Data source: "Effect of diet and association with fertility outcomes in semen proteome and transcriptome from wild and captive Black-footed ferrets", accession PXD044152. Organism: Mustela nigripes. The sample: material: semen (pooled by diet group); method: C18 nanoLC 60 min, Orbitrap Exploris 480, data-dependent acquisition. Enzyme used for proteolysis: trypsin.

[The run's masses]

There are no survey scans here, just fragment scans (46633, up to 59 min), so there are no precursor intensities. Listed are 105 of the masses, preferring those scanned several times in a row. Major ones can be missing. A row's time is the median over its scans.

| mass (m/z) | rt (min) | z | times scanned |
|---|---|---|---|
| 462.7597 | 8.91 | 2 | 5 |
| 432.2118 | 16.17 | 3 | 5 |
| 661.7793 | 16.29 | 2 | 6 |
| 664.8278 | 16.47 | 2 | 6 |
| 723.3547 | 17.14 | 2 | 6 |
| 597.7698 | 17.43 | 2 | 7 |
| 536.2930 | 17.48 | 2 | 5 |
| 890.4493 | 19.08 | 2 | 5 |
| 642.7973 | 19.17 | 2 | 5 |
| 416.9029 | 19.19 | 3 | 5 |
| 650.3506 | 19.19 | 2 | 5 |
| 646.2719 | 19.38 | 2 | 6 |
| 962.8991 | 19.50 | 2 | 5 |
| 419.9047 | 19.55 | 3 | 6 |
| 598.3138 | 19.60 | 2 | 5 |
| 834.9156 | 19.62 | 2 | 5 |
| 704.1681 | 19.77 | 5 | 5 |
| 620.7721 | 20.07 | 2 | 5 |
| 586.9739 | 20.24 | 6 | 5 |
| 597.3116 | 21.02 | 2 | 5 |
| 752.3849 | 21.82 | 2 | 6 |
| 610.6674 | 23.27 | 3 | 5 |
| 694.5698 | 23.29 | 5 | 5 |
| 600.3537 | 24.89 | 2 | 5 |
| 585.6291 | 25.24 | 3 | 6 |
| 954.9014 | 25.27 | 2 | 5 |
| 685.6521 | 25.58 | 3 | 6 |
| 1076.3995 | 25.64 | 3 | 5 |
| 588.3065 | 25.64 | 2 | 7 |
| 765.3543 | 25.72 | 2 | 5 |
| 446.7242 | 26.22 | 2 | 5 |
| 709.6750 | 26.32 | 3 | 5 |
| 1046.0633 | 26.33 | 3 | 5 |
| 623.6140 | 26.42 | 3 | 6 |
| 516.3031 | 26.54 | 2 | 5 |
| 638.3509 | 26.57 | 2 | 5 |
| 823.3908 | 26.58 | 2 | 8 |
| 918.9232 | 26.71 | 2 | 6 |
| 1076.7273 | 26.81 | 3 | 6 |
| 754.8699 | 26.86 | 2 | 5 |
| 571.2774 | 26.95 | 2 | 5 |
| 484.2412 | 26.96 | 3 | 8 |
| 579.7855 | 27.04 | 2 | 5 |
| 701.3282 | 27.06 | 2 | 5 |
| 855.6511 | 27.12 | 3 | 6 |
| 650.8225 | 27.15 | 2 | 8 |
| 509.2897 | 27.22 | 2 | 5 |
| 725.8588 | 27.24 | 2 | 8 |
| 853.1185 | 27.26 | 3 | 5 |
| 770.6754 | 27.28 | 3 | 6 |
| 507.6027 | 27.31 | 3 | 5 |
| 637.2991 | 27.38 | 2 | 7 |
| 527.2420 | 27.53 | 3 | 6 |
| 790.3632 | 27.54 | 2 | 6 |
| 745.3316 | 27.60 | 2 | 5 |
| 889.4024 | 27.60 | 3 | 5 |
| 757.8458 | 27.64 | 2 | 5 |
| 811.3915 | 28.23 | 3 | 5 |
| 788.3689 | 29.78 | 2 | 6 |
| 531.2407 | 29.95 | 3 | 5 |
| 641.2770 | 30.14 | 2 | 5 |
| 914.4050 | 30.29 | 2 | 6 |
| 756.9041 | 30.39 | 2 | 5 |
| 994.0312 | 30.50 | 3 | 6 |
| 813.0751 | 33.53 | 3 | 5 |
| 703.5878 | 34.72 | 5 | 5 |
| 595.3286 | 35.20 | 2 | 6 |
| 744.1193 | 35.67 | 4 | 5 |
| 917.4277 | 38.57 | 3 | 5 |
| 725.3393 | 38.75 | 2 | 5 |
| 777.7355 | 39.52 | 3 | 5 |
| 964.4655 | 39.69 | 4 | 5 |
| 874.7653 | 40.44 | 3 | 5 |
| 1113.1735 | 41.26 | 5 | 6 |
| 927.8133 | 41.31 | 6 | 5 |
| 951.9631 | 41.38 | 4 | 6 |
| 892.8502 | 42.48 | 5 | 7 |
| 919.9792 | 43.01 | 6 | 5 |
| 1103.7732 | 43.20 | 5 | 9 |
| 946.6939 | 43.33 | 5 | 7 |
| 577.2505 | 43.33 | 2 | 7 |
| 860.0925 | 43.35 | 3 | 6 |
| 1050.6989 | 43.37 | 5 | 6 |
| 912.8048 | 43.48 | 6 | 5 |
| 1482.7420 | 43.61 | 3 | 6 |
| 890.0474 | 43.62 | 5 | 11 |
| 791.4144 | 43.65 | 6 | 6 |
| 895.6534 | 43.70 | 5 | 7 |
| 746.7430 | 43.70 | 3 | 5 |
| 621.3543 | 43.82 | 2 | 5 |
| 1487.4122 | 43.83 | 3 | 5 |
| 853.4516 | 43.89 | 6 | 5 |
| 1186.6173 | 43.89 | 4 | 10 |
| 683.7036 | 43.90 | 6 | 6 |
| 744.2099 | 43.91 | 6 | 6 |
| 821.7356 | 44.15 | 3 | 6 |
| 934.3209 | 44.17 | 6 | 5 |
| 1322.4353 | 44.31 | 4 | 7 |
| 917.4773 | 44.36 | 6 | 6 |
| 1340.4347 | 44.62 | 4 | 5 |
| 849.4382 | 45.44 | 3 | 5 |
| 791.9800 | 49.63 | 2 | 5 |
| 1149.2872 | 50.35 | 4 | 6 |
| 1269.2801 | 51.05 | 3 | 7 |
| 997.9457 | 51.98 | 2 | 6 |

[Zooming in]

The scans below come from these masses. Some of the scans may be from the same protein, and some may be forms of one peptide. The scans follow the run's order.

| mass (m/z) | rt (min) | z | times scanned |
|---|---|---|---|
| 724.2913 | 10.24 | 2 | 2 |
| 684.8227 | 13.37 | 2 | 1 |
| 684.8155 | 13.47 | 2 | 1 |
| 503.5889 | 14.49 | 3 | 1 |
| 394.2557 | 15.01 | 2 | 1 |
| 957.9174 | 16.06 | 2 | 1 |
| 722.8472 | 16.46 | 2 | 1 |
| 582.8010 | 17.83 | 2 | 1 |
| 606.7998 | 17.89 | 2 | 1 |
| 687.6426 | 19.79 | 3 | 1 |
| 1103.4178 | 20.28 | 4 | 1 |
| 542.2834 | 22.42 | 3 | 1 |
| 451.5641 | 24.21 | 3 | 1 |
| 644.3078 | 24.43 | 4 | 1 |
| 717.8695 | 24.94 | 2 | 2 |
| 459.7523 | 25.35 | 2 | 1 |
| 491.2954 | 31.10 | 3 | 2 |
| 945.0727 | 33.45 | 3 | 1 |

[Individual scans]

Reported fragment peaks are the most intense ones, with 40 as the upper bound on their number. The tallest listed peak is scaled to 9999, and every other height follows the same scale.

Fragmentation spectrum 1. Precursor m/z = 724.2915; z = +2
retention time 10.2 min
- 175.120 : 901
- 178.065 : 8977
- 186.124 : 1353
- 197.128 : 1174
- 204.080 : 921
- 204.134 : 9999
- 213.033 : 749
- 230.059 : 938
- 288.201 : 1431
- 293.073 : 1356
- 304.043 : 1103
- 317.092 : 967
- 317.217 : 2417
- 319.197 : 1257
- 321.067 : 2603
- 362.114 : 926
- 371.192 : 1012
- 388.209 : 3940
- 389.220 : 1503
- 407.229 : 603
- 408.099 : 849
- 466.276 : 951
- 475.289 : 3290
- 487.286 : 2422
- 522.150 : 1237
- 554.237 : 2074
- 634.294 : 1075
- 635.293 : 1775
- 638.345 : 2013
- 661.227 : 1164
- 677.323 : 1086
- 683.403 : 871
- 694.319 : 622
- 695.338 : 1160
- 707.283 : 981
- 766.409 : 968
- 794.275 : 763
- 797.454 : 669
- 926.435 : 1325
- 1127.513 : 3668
Interpreted peaks:
y2 +GK	204.134
y3 +I	317.217
y5 +SA	475.289
y6 +Y	638.345
y7 +Q	766.409
y8 +C[Carbamidomethyl]	926.435
y10 +SN	1127.513
b2 +C[Carbamidomethyl]C[Carbamidomethyl]	321.067
b3 +S	408.099
b4 +N	522.150
y2-H2O	186.124
a2	293.073
internal C[Carbamidomethyl]SN	362.114
Proposed peptide: C[Carbamidomethyl]C[Carbamidomethyl]SNC[Carbamidomethyl]QYSAIGK
Conf.: near certain
Alternatives: nothing close
Source protein: Disintegrin and metalloproteinase domain-containing protein 2 (ADAM2, A0A8U0NW55, Mustela putorius)

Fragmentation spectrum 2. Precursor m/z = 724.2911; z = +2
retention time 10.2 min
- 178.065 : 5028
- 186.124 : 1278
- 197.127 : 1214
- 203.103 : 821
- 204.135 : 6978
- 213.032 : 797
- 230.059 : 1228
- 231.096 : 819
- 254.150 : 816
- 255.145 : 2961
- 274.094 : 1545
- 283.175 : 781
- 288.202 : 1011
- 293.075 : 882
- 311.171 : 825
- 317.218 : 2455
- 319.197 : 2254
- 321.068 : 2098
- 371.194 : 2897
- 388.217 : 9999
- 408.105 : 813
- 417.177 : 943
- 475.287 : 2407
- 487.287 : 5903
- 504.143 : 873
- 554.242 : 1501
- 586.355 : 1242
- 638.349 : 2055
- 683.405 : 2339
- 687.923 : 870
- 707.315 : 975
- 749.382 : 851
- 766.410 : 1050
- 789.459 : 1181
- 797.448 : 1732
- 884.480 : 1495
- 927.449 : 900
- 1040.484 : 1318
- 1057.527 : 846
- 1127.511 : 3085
The same precursor as scan 1 and at about the same time. The peaks in common include scan 1's b2, y2, y3, y5, y6, y7 and y10.
Interpreted peaks:
y2 +GK	204.135
y3 +I	317.218
y5 +SA	475.287
y6 +Y	638.349
y7 +Q	766.410
y9 +NC[Carbamidomethyl]	1040.484
y10 +S	1127.511
b2 +C[Carbamidomethyl]C[Carbamidomethyl]	321.068
y2-H2O	186.124
y7-NH3	749.382
a2	293.075
Proposed peptide: C[Carbamidomethyl]C[Carbamidomethyl]SNC[Carbamidomethyl]QYSAIGK
Conf.: near certain
Alternatives: nothing close
Source protein: Disintegrin and metalloproteinase domain-containing protein 2 (ADAM2, A0A8U0NW55, Mustela putorius)

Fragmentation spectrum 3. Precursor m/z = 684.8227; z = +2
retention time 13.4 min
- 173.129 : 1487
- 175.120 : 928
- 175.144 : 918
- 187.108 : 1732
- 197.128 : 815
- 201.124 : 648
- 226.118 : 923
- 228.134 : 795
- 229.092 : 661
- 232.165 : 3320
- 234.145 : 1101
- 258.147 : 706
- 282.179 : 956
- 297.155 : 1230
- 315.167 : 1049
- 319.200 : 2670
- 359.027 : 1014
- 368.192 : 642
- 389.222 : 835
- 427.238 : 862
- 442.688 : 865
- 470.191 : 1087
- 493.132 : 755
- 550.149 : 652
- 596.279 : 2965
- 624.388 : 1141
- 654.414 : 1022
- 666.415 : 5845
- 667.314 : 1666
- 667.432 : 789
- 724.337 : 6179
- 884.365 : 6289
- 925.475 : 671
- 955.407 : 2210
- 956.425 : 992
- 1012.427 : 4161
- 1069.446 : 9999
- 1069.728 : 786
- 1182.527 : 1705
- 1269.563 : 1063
Interpreted peaks:
y1 +R	175.120
y6	596.279
y7 +A	667.314
y8 +G	724.337
y9 +C[Carbamidomethyl]	884.365
y9 2+	442.688
y10 +A	955.407
y11 +G	1012.427
y12 +G	1069.446
y13 +L	1182.527
y14 +S	1269.563
b2 +VS	187.108
b3-H2O	282.179
internal SL-CO	173.129
internal SL	201.124
internal LGG	228.134
internal SLG	258.147
internal SLGG	315.167
Proposed peptide: VSLGGAC[Carbamidomethyl]GAGGYGSR
Conf.: near certain
Alternatives: nothing close
Source protein: Keratin, type II cytoskeletal 5 (KRT5, A0A8U0NAC8, Mustela putorius) (or a close relative)

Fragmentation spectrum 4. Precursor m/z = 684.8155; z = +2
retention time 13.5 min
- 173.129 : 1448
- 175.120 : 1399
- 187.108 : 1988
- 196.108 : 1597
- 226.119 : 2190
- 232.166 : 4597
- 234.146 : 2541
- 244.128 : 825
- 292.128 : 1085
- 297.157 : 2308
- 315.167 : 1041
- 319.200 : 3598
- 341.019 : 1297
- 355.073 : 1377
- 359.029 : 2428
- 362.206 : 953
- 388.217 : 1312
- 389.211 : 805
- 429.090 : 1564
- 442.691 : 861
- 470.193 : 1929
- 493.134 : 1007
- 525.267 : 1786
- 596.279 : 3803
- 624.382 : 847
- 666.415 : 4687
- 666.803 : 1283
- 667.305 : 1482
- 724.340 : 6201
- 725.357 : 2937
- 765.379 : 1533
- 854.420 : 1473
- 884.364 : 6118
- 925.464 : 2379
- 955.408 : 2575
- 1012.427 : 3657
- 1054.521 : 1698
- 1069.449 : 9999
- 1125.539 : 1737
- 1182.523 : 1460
Same precursor as scan 3 and at about the same time. Shared peaks include scan 3's y7, y8, y9, y9 2+, y10, y11, y12 and y13.
Interpreted peaks:
y1 +R	175.120
y6	596.279
y7 +A	667.305
y8 +G	724.340
y9 +C[Carbamidomethyl]	884.364
y9 2+	442.691
y10 +A	955.408
y11 +G	1012.427
y12 +G	1069.449
y13 +L	1182.523
b2 +VS	187.108
internal SLGG	315.167
Proposed peptide: VSLGGAC[Carbamidomethyl]GAGGYGSR
Conf.: very likely
Alternatives: nothing close
Source protein: Keratin, type II cytoskeletal 5 (KRT5, A0A8U0NAC8, Mustela putorius) (or a close relative)

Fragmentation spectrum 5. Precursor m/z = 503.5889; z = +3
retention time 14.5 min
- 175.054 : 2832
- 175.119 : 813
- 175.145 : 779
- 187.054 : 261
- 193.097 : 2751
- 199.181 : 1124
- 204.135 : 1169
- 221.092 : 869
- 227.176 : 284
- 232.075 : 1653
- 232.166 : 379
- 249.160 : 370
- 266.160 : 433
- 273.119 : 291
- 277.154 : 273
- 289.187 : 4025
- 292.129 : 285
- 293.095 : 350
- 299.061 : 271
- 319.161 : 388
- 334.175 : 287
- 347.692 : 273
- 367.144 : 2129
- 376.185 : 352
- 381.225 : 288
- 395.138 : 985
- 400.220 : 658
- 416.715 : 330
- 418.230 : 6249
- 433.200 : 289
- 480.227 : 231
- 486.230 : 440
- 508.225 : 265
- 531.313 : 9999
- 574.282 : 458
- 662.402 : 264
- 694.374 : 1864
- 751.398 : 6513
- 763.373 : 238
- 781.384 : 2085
Interpreted peaks:
y3 +PHK	381.225
y6 +PAL	662.402
y2-H2O	266.160
y11-NH3 2+	574.282
Proposed peptide: SSVAGVEGC[Carbamidomethyl]PALPHK
Conf.: toss-up
Alternatives: nothing close
Source protein: Alpha-aminoadipic semialdehyde synthase, mitochondrial (AASS, A0A8U0UKH0, Mustela putorius), if the peptide is right

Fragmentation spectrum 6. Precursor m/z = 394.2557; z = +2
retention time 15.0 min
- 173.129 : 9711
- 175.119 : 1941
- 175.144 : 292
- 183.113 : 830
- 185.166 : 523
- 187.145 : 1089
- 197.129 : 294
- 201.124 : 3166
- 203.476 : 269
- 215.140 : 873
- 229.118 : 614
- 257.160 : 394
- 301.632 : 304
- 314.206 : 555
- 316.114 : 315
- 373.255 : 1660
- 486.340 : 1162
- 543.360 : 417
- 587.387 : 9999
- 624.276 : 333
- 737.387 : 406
Interpreted peaks:
y1 +R	175.119
y3 +VV	373.255
y4 +I	486.340
y5 +T	587.387
b2 +TV	201.124
y2-NH3	257.160
b2-H2O	183.113
a2	173.129
internal TI-CO	187.145
internal TI-H2O	197.129
internal TI	215.140
internal VTI	314.206
Proposed peptide: TVTIVVR
Conf.: likely
Alternatives: nothing close
Source protein: T-complex protein 1 subunit delta (CCT4, M3Y2L9, Mustela putorius), if the peptide is right

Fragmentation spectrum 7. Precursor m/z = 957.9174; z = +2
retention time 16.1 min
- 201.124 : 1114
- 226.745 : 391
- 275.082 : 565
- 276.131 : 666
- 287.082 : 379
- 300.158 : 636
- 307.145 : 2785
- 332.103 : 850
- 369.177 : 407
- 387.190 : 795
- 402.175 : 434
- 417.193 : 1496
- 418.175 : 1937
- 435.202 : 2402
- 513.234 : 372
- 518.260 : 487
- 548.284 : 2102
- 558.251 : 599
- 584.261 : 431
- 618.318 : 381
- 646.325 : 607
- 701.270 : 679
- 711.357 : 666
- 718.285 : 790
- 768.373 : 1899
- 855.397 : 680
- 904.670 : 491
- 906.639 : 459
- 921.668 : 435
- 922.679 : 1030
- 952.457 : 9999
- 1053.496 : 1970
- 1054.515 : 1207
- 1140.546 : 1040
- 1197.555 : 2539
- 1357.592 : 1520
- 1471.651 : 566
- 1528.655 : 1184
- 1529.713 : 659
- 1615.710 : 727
Interpreted peaks:
y2 +C[Carbamidomethyl]K	307.145
y3 +Q	435.202
y4 +I	548.284
y5 +Y	711.357
y6 +G	768.373
y7 +S	855.397
y8 +P	952.457
y9 +T	1053.496
y10 +S	1140.546
y11 +G	1197.555
y12 +C[Carbamidomethyl]	1357.592
y13 +N	1471.651
y14 +G	1528.655
y15 +S	1615.710
b3 +ADI	300.158
b4 +S	387.190
b6 +GN	558.251
b7 +C[Carbamidomethyl]	718.285
y3-H2O	417.193
y3-NH3	418.175
y9-H2O 2+	518.260
b4-H2O	369.177
internal IS	201.124
internal NC[Carbamidomethyl]	275.082
internal GNC[Carbamidomethyl]	332.103
internal PSGYIQ	646.325
Proposed peptide: ADISGNC[Carbamidomethyl]GSTPSGYIQC[Carbamidomethyl]K
Conf.: near certain
Alternatives: nothing close
Source protein: Disintegrin and metalloproteinase domain-containing protein 2 (ADAM2, A0A8U0NW55, Mustela putorius)

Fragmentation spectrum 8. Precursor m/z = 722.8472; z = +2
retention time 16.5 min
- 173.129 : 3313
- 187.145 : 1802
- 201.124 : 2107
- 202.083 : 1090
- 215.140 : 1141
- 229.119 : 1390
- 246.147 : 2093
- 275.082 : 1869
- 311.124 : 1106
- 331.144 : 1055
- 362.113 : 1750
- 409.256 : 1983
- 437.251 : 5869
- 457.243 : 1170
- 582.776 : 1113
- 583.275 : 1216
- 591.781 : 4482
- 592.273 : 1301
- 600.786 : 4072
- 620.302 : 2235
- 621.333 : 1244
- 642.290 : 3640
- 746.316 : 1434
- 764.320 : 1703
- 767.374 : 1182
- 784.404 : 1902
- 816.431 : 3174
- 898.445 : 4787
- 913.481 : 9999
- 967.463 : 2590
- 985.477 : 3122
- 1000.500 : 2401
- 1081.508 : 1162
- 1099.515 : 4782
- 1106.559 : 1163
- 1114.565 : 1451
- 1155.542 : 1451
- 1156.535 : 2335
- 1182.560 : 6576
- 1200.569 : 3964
Interpreted peaks:
y5	620.302
y7 +PV	816.431
y8 +P	913.481
y8 2+	457.243
y9 +S	1000.500
y10 +N	1114.565
b3 +AVC[Carbamidomethyl]	331.144
internal C[Carbamidomethyl]NS	362.113
Proposed peptide: AVC[Carbamidomethyl]NSPPVAC[Carbamidomethyl]ELK
Conf.: very likely
Alternatives: nothing close
Source protein: Inactive ribonuclease-like protein 10 (RNASE10, M3Z3V8, Mustela putorius)

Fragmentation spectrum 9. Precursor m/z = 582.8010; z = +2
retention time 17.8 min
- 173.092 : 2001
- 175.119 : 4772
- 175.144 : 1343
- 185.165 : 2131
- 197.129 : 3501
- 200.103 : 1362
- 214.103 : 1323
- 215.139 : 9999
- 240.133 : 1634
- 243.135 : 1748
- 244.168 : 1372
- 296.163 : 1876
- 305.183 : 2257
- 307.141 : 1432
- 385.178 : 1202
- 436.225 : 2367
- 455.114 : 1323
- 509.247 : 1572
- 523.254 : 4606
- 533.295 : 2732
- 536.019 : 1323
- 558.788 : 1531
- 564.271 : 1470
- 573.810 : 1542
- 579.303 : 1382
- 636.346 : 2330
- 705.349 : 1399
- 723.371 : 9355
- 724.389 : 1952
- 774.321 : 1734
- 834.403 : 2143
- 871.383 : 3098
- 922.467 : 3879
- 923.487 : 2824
Interpreted peaks:
y3 +GTK	305.183
y4 +M	436.225
y5 +S	523.254
y6 +L	636.346
y7 +S	723.371
y9 +AQ	922.467
b2 +EL	243.135
y8-NH3	834.403
b3-H2O	296.163
a2	215.139
internal AQ	200.103
Proposed peptide: ELAQSLSMGTK
Conf.: near certain
Alternatives: nothing close
Source protein: Alpha-aminoadipic semialdehyde synthase, mitochondrial (AASS, A0A8U0UKH0, Mustela putorius)

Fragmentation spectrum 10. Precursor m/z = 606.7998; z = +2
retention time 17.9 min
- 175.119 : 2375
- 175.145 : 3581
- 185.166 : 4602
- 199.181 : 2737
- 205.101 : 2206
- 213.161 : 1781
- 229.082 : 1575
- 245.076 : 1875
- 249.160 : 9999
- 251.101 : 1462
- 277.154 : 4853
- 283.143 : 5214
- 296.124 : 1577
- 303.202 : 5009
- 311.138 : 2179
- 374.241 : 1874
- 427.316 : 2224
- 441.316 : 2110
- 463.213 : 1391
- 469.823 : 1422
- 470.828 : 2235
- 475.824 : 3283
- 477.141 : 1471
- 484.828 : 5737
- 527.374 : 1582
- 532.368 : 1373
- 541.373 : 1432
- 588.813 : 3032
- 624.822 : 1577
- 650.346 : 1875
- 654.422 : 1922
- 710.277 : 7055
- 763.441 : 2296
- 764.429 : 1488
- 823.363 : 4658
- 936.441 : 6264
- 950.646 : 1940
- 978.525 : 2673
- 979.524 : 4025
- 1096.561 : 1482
Interpreted peaks:
y4	463.213
y6 +SC[Carbamidomethyl]	710.277
y7 +I	823.363
y8 +I	936.441
b2 +YI	277.154
a2	249.160
internal SC[Carbamidomethyl]ND	477.141
Proposed peptide: YIIISC[Carbamidomethyl]NDSK
Conf.: very likely
Alternatives: nothing close
Source protein: Inactive ribonuclease-like protein 10 (RNASE10, M3Z3V8, Mustela putorius)

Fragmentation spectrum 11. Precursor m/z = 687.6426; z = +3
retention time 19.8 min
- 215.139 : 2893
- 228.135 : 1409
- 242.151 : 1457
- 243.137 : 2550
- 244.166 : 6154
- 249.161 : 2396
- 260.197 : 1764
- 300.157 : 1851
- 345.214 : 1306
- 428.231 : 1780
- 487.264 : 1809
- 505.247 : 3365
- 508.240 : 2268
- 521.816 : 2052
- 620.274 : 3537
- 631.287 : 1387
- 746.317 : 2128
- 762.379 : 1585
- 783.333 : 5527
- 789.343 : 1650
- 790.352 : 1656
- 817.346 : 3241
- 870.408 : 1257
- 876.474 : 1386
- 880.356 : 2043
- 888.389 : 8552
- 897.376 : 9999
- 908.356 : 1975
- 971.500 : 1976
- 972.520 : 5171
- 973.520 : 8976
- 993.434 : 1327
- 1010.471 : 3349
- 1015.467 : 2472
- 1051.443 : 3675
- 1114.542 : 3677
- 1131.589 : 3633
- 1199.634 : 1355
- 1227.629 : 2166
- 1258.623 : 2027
Interpreted peaks:
y2 +PK	244.166
y3 +T	345.214
y4 +C[Carbamidomethyl]	505.247
y5 +D	620.274
y6 +Y	783.333
y7 +N	897.376
y8 +L	1010.471
b5	631.287
b6 +D	746.317
b7 +A	817.346
b8 +A	888.389
b9 +Y	1051.443
y7-NH3	880.356
y8-NH3	993.434
internal LN	228.135
Proposed peptide: NKEC[Carbamidomethyl]VDAAYLNYDC[Carbamidomethyl]TPK
Conf.: near certain
Alternatives: nothing close
Source protein: Disintegrin and metalloproteinase domain-containing protein 2 (ADAM2, A0A8U0NW55, Mustela putorius)

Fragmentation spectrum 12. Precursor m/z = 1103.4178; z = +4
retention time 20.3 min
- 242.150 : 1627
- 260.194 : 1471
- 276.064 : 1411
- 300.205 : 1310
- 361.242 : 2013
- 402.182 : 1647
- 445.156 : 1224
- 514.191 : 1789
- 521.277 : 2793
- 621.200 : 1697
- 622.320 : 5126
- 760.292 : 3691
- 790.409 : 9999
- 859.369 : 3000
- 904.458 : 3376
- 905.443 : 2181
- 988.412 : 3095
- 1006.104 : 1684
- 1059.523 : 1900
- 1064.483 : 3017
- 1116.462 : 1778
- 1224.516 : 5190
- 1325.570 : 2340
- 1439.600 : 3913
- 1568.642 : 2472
Interpreted peaks:
y2 +LK	260.194
y3 +T	361.242
y4 +C[Carbamidomethyl]	521.277
y5 +T	622.320
y7 +PA	790.409
y8 +N	904.458
y9 +C[Carbamidomethyl]	1064.483
y10 +C[Carbamidomethyl]	1224.516
y11 +T	1325.570
y12 +N	1439.600
y13 +E	1568.642
b3 +AAV	242.150
b4 +C[Carbamidomethyl]	402.182
b8	760.292
b9 +V	859.369
b10 +E	988.412
b11 +Q	1116.462
internal C[Carbamidomethyl]D	276.064
Proposed peptide: AAVC[Carbamidomethyl]GN[Deamidated]GEVEQGEQC[Carbamidomethyl]DC[Carbamidomethyl]GSAEDC[Carbamidomethyl]ETQENTC[Carbamidomethyl]C[Carbamidomethyl]NPATC[Carbamidomethyl]TLK
Conf.: very likely
Alternatives: nothing close
Source protein: Disintegrin and metalloproteinase domain-containing protein 2 (ADAM2, A0A8U0NW55, Mustela putorius)

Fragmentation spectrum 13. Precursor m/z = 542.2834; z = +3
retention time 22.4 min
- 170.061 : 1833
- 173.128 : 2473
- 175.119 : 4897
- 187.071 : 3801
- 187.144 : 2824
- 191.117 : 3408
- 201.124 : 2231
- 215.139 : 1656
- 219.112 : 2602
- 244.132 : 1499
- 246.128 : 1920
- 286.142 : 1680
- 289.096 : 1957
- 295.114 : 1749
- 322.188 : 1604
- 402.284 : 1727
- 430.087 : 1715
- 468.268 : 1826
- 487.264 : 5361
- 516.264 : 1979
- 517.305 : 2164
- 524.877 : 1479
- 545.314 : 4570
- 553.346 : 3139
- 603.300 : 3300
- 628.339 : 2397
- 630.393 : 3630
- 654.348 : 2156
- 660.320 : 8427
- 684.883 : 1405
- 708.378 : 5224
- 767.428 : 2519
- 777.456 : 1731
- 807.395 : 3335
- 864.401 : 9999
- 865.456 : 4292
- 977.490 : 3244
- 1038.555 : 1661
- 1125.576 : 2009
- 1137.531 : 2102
Interpreted peaks:
y5	654.348
y6 +L	767.428
y9 +N[Deamidated]GV	1038.555
y10 +S	1125.576
b2 +DA	187.071
b3 +V	286.142
Proposed peptide: DAVITSN[Deamidated]GVLTDKYK
Conf.: likely
Alternatives: nothing close
Source protein: Alpha-aminoadipic semialdehyde synthase, mitochondrial (AASS, A0A8U0UKH0, Mustela putorius), if the peptide is right

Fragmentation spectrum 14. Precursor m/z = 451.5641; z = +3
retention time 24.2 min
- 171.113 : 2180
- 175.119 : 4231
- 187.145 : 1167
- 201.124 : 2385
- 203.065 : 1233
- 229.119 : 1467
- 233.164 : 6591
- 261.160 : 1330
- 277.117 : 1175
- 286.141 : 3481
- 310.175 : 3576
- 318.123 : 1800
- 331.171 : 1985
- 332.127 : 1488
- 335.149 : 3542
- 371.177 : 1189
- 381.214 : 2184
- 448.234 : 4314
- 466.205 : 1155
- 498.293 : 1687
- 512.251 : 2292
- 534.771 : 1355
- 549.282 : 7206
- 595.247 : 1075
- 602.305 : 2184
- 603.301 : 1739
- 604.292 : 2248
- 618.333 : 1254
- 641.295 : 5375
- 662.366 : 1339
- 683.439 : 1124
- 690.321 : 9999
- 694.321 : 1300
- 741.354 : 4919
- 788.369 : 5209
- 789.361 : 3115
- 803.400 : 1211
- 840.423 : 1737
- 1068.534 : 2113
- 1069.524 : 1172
Interpreted peaks:
y1 +R	175.119
y2 +C[Carbamidomethyl]	335.149
y3 +L	448.234
y4 +T	549.282
y5 +L	662.366
b3 +SSR	331.171
b6 +PFD	690.321
b7 +L	803.400
y2-NH3	318.123
Proposed peptide: SSRPFDLTLC[Carbamidomethyl]R at M+1
Conf.: near certain
Alternatives: nothing close
Source protein: Inactive ribonuclease-like protein 10 (RNASE10, M3Z3V8, Mustela putorius)

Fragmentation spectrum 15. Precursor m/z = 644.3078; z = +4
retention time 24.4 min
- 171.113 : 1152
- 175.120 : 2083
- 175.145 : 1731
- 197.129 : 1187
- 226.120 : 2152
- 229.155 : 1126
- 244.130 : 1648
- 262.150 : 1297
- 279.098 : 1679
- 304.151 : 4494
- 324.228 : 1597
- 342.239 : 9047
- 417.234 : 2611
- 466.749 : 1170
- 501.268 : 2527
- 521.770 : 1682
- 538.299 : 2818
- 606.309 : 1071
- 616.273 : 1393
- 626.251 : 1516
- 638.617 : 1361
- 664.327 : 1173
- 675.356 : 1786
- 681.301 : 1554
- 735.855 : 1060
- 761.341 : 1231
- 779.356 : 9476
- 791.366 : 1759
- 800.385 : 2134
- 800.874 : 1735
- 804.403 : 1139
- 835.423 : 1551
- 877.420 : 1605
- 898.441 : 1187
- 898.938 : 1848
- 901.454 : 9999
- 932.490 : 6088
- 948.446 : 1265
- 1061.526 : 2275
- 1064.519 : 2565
Interpreted peaks:
y1 +R	175.120
y2 +S	262.150
y4 +YI	538.299
y5 +H	675.356
y6 +E	804.403
y7 +P	901.454
y8 +Y	1064.519
y11 2+ +YDK	735.855
y12 2+ +E	800.385
y14 2+ +PV	898.441
b5	501.268
b6 +Y	664.327
b7 +D	779.356
y12-H2O 2+	791.366
b7-H2O	761.341
internal PV	197.129
internal DK	244.130
internal YD	279.098
y14 2+ iso1	898.938
Proposed peptide: KTDGVYDPVEYDKYPEHYISR
Conf.: near certain
Alternatives: nothing close
Source protein: Alpha-aminoadipic semialdehyde synthase, mitochondrial (AASS, A0A8U0UKH0, Mustela putorius)

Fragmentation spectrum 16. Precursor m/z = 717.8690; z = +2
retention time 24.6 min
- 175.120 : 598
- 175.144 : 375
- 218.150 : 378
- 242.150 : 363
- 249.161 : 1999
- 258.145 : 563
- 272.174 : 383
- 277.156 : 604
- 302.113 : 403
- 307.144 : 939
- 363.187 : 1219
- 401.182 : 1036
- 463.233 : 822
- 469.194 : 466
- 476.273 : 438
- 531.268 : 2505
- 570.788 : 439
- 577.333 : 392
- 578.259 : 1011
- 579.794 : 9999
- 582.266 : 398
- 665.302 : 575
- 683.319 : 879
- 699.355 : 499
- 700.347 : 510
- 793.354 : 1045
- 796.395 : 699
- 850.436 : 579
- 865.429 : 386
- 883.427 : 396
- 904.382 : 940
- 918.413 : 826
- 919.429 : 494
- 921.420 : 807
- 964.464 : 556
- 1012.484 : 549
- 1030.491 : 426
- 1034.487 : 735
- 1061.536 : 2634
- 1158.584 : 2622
Interpreted peaks:
y3 +SEK	363.187
y4 +I	476.273
y7 +C[Carbamidomethyl]LT	850.436
y8 +N	964.464
y9 +P	1061.536
y9 2+	531.268
y10 +P	1158.584
y10 2+	579.794
b2 +YL	277.156
y2-H2O	258.145
y10-H2O 2+	570.788
a2	249.161
internal PPNC[Carbamidomethyl]LT	683.319
internal PNC[Carbamidomethyl]LTI	699.355
Proposed peptide: YLPPNC[Carbamidomethyl]LTISEK
Conf.: near certain
Alternatives: nothing close
Source protein: Disintegrin and metalloproteinase domain-containing protein 2 (ADAM2, A0A8U0NW55, Mustela putorius)

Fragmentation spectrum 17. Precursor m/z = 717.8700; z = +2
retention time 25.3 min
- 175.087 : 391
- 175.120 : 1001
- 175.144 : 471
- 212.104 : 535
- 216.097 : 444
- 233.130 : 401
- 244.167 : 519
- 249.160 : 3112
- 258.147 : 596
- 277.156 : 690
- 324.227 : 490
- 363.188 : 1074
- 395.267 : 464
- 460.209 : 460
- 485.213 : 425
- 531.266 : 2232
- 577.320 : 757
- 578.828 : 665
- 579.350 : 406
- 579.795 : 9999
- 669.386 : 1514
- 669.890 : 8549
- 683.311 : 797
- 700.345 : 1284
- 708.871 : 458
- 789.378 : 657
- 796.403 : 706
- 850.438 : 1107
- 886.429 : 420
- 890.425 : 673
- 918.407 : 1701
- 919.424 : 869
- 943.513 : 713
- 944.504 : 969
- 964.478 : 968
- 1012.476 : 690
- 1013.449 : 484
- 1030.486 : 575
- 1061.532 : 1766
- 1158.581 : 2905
The same precursor as scan 16. The peaks in common include that scan's b2, y3, y7, y8, y9, y9 2+, y10 and y10 2+.
Interpreted peaks:
y3 +SEK	363.188
y5 +TI	577.320
y7 +C[Carbamidomethyl]L	850.438
y8 +N	964.478
y9 +P	1061.532
y9 2+	531.266
y10 +P	1158.581
y10 2+	579.795
b2 +YL	277.156
y2-H2O	258.147
a2	249.160
internal PN	212.104
Proposed peptide: YLPPNC[Carbamidomethyl]LTISEK
Conf.: near certain
Alternatives: nothing close
Source protein: Disintegrin and metalloproteinase domain-containing protein 2 (ADAM2, A0A8U0NW55, Mustela putorius)

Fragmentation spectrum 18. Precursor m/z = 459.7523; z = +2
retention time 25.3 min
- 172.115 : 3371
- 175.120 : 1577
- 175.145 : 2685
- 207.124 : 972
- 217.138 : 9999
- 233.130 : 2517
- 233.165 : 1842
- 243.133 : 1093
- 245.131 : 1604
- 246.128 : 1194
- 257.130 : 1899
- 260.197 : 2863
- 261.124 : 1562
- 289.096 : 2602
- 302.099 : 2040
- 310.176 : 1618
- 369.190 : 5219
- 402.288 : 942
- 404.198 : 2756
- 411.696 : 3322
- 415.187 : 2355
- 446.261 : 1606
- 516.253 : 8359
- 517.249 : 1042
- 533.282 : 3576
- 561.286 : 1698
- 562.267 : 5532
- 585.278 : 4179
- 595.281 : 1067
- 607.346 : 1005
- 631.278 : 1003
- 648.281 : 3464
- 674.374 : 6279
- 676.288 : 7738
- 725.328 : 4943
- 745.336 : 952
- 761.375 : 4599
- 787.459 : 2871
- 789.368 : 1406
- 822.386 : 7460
Interpreted peaks:
y2 +IK	260.197
y4 +GE	446.261
y5 +D	561.286
y6 +L	674.374
y7 +L	787.459
b2 +ML	245.131
a2	217.138
internal DGE	302.099
Proposed peptide: MLLDGEIK
Conf.: near certain
Alternatives: nothing close
Source protein: Alpha-aminoadipic semialdehyde synthase, mitochondrial (AASS, A0A8U0UKH0, Mustela putorius)

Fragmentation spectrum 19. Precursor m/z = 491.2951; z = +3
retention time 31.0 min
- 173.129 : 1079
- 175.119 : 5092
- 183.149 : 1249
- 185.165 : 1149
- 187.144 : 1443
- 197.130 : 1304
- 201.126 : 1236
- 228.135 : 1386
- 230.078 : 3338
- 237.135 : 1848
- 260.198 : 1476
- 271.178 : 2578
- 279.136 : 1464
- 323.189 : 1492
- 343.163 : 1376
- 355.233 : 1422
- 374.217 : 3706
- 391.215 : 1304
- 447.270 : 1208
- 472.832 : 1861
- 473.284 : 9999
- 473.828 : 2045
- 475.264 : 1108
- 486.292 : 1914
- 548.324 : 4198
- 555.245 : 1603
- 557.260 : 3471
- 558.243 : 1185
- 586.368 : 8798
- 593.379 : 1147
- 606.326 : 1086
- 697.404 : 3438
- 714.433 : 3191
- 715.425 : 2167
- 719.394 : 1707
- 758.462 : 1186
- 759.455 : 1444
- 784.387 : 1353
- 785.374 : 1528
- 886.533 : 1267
Interpreted peaks:
y1 +R	175.119
y3 +QA	374.217
y4 +V	473.284
y5 +I	586.368
y6 +Q	714.433
b4	447.270
b5 +T	548.324
b6 2+ +P	323.189
b7 +L	758.462
y6-NH3	697.404
a2	183.149
internal VT-CO	173.129
internal VT	201.126
internal VQ	228.135
internal HV	237.135
internal LQI	355.233
Proposed peptide: LPHVTPLQIVQAR
Conf.: near certain
Alternatives: nothing close
Source protein: Radial spoke head 6 homolog A (RSPH6A, M3Y2E1, Mustela putorius)

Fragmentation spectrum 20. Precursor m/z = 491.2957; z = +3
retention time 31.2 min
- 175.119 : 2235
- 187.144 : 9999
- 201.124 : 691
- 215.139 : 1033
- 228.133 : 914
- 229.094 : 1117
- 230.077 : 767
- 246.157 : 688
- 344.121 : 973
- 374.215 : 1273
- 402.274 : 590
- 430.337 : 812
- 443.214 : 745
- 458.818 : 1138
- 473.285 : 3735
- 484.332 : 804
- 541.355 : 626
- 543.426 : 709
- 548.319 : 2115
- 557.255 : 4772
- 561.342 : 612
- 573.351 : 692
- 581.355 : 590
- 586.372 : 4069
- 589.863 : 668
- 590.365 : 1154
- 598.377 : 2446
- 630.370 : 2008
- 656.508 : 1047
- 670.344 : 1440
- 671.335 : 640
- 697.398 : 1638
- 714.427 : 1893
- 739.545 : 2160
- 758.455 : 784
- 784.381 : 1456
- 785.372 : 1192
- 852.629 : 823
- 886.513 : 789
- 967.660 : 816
The same precursor as scan 19 and at about the same time. Recurring here: that scan's b5, b7, y1, y3, y4, y5 and y6.
Interpreted peaks:
y1 +R	175.119
y2 +A	246.157
y3 +Q	374.215
y4 +V	473.285
y5 +I	586.372
y6 +Q	714.427
b5	548.319
b7 +PL	758.455
b8 +Q	886.513
y6-NH3	697.398
Proposed peptide: LPHVTPLQIVQAR
Conf.: near certain
Alternatives: nothing close
Source protein: Radial spoke head 6 homolog A (RSPH6A, M3Y2E1, Mustela putorius)

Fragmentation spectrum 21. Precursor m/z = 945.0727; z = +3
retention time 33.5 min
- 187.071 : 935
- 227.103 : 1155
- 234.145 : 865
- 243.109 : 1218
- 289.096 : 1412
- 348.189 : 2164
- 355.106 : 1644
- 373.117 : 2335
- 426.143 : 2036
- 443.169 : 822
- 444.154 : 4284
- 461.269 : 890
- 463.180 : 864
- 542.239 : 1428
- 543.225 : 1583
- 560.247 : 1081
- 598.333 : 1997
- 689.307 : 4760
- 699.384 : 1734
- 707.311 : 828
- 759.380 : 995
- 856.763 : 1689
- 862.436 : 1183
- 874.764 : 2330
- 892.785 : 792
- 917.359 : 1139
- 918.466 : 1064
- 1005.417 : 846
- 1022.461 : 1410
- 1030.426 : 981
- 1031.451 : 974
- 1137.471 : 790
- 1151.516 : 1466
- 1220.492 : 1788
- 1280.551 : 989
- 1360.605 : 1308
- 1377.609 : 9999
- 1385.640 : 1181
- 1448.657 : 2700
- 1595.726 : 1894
Interpreted peaks:
y2 +SK	234.145
y3 +N	348.189
y4 +L	461.269
y5 +H	598.333
y6 +T	699.384
y7 +Y	862.436
y8 +C[Carbamidomethyl]	1022.461
y9 +E	1151.516
y10 +E	1280.551
y11 +P	1377.609
y11 2+	689.307
y12 +A	1448.657
y13 +F	1595.726
y19 2+	1137.471
b2 +QC[Carbamidomethyl]	289.096
b5 +TAV	560.247
b6 +F	707.311
y11-NH3	1360.605
b3-NH3	373.117
b4-H2O	443.169
b4-NH3	444.154
b5-H2O	542.239
b5-NH3	543.225
b9-NH3	1005.417
b11-H2O	1220.492
internal GE	187.071
internal PE	227.103
internal FGEE	463.180
Proposed peptide: QC[Carbamidomethyl]TAVFGEESEFAPEEC[Carbamidomethyl]YTHLNSK
Conf.: near certain
Alternatives: nothing close
Source protein: Disintegrin and metalloproteinase domain-containing protein 2 (ADAM2, A0A8U0NW55, Mustela putorius)

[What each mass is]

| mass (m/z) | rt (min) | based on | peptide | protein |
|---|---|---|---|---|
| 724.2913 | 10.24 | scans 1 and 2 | C[Carbamidomethyl]C[Carbamidomethyl]SNC[Carbamidomethyl]QYSAIGK | ADAM2 |
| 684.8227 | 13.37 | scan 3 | VSLGGAC[Carbamidomethyl]GAGGYGSR | KRT5 (or a close relative) |
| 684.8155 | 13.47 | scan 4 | VSLGGAC[Carbamidomethyl]GAGGYGSR | KRT5 (or a close relative) |
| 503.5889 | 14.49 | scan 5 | SSVAGVEGC[Carbamidomethyl]PALPHK (uncertain) | AASS, if the peptide is right |
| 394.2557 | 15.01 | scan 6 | TVTIVVR (uncertain) | CCT4, if the peptide is right |
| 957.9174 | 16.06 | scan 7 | ADISGNC[Carbamidomethyl]GSTPSGYIQC[Carbamidomethyl]K | ADAM2 |
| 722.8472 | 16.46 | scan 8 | AVC[Carbamidomethyl]NSPPVAC[Carbamidomethyl]ELK | RNASE10 |
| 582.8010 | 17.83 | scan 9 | ELAQSLSMGTK | AASS |
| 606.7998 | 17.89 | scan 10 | YIIISC[Carbamidomethyl]NDSK | RNASE10 |
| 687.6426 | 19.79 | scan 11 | NKEC[Carbamidomethyl]VDAAYLNYDC[Carbamidomethyl]TPK | ADAM2 |
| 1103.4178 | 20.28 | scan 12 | AAVC[Carbamidomethyl]GN[Deamidated]GEVEQGEQC[Carbamidomethyl]DC[Carbamidomethyl]GSAEDC[Carbamidomethyl]ETQENTC[Carbamidomethyl]C[Carbamidomethyl]NPATC[Carbamidomethyl]TLK | ADAM2 |
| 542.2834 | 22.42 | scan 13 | DAVITSN[Deamidated]GVLTDKYK (uncertain) | AASS, if the peptide is right |
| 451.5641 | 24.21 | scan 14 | SSRPFDLTLC[Carbamidomethyl]R at M+1 | RNASE10 |
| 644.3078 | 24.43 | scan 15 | KTDGVYDPVEYDKYPEHYISR | AASS |
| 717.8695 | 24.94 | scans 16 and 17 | YLPPNC[Carbamidomethyl]LTISEK | ADAM2 |
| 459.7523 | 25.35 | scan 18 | MLLDGEIK | AASS |
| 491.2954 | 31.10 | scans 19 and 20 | LPHVTPLQIVQAR | RSPH6A |
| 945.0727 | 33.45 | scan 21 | QC[Carbamidomethyl]TAVFGEESEFAPEEC[Carbamidomethyl]YTHLNSK | ADAM2 |

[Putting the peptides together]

- Scans 1, 2, 7, 11, 12, 16, 17 and 21: 6 peptides of Disintegrin and metalloproteinase domain-containing protein 2 (ADAM2, A0A8U0NW55, Mustela putorius). These scans cover residues 382-420, 430-441, 493-534, 601-617 and 637-648 of its 779 residues.
- Scans 8, 10 and 14: 3 peptides of Inactive ribonuclease-like protein 10 (RNASE10, M3Z3V8, Mustela putorius). These scans cover residues 149-161, 168-178 and 199-208 of its 215 residues.
- Scans 9, 15 and 18: 3 peptides of Alpha-aminoadipic semialdehyde synthase, mitochondrial (AASS, A0A8U0UKH0, Mustela putorius). These scans cover residues 274-294, 470-480 and 884-891 of its 926 residues. Scans 5 and 13 may belong here too.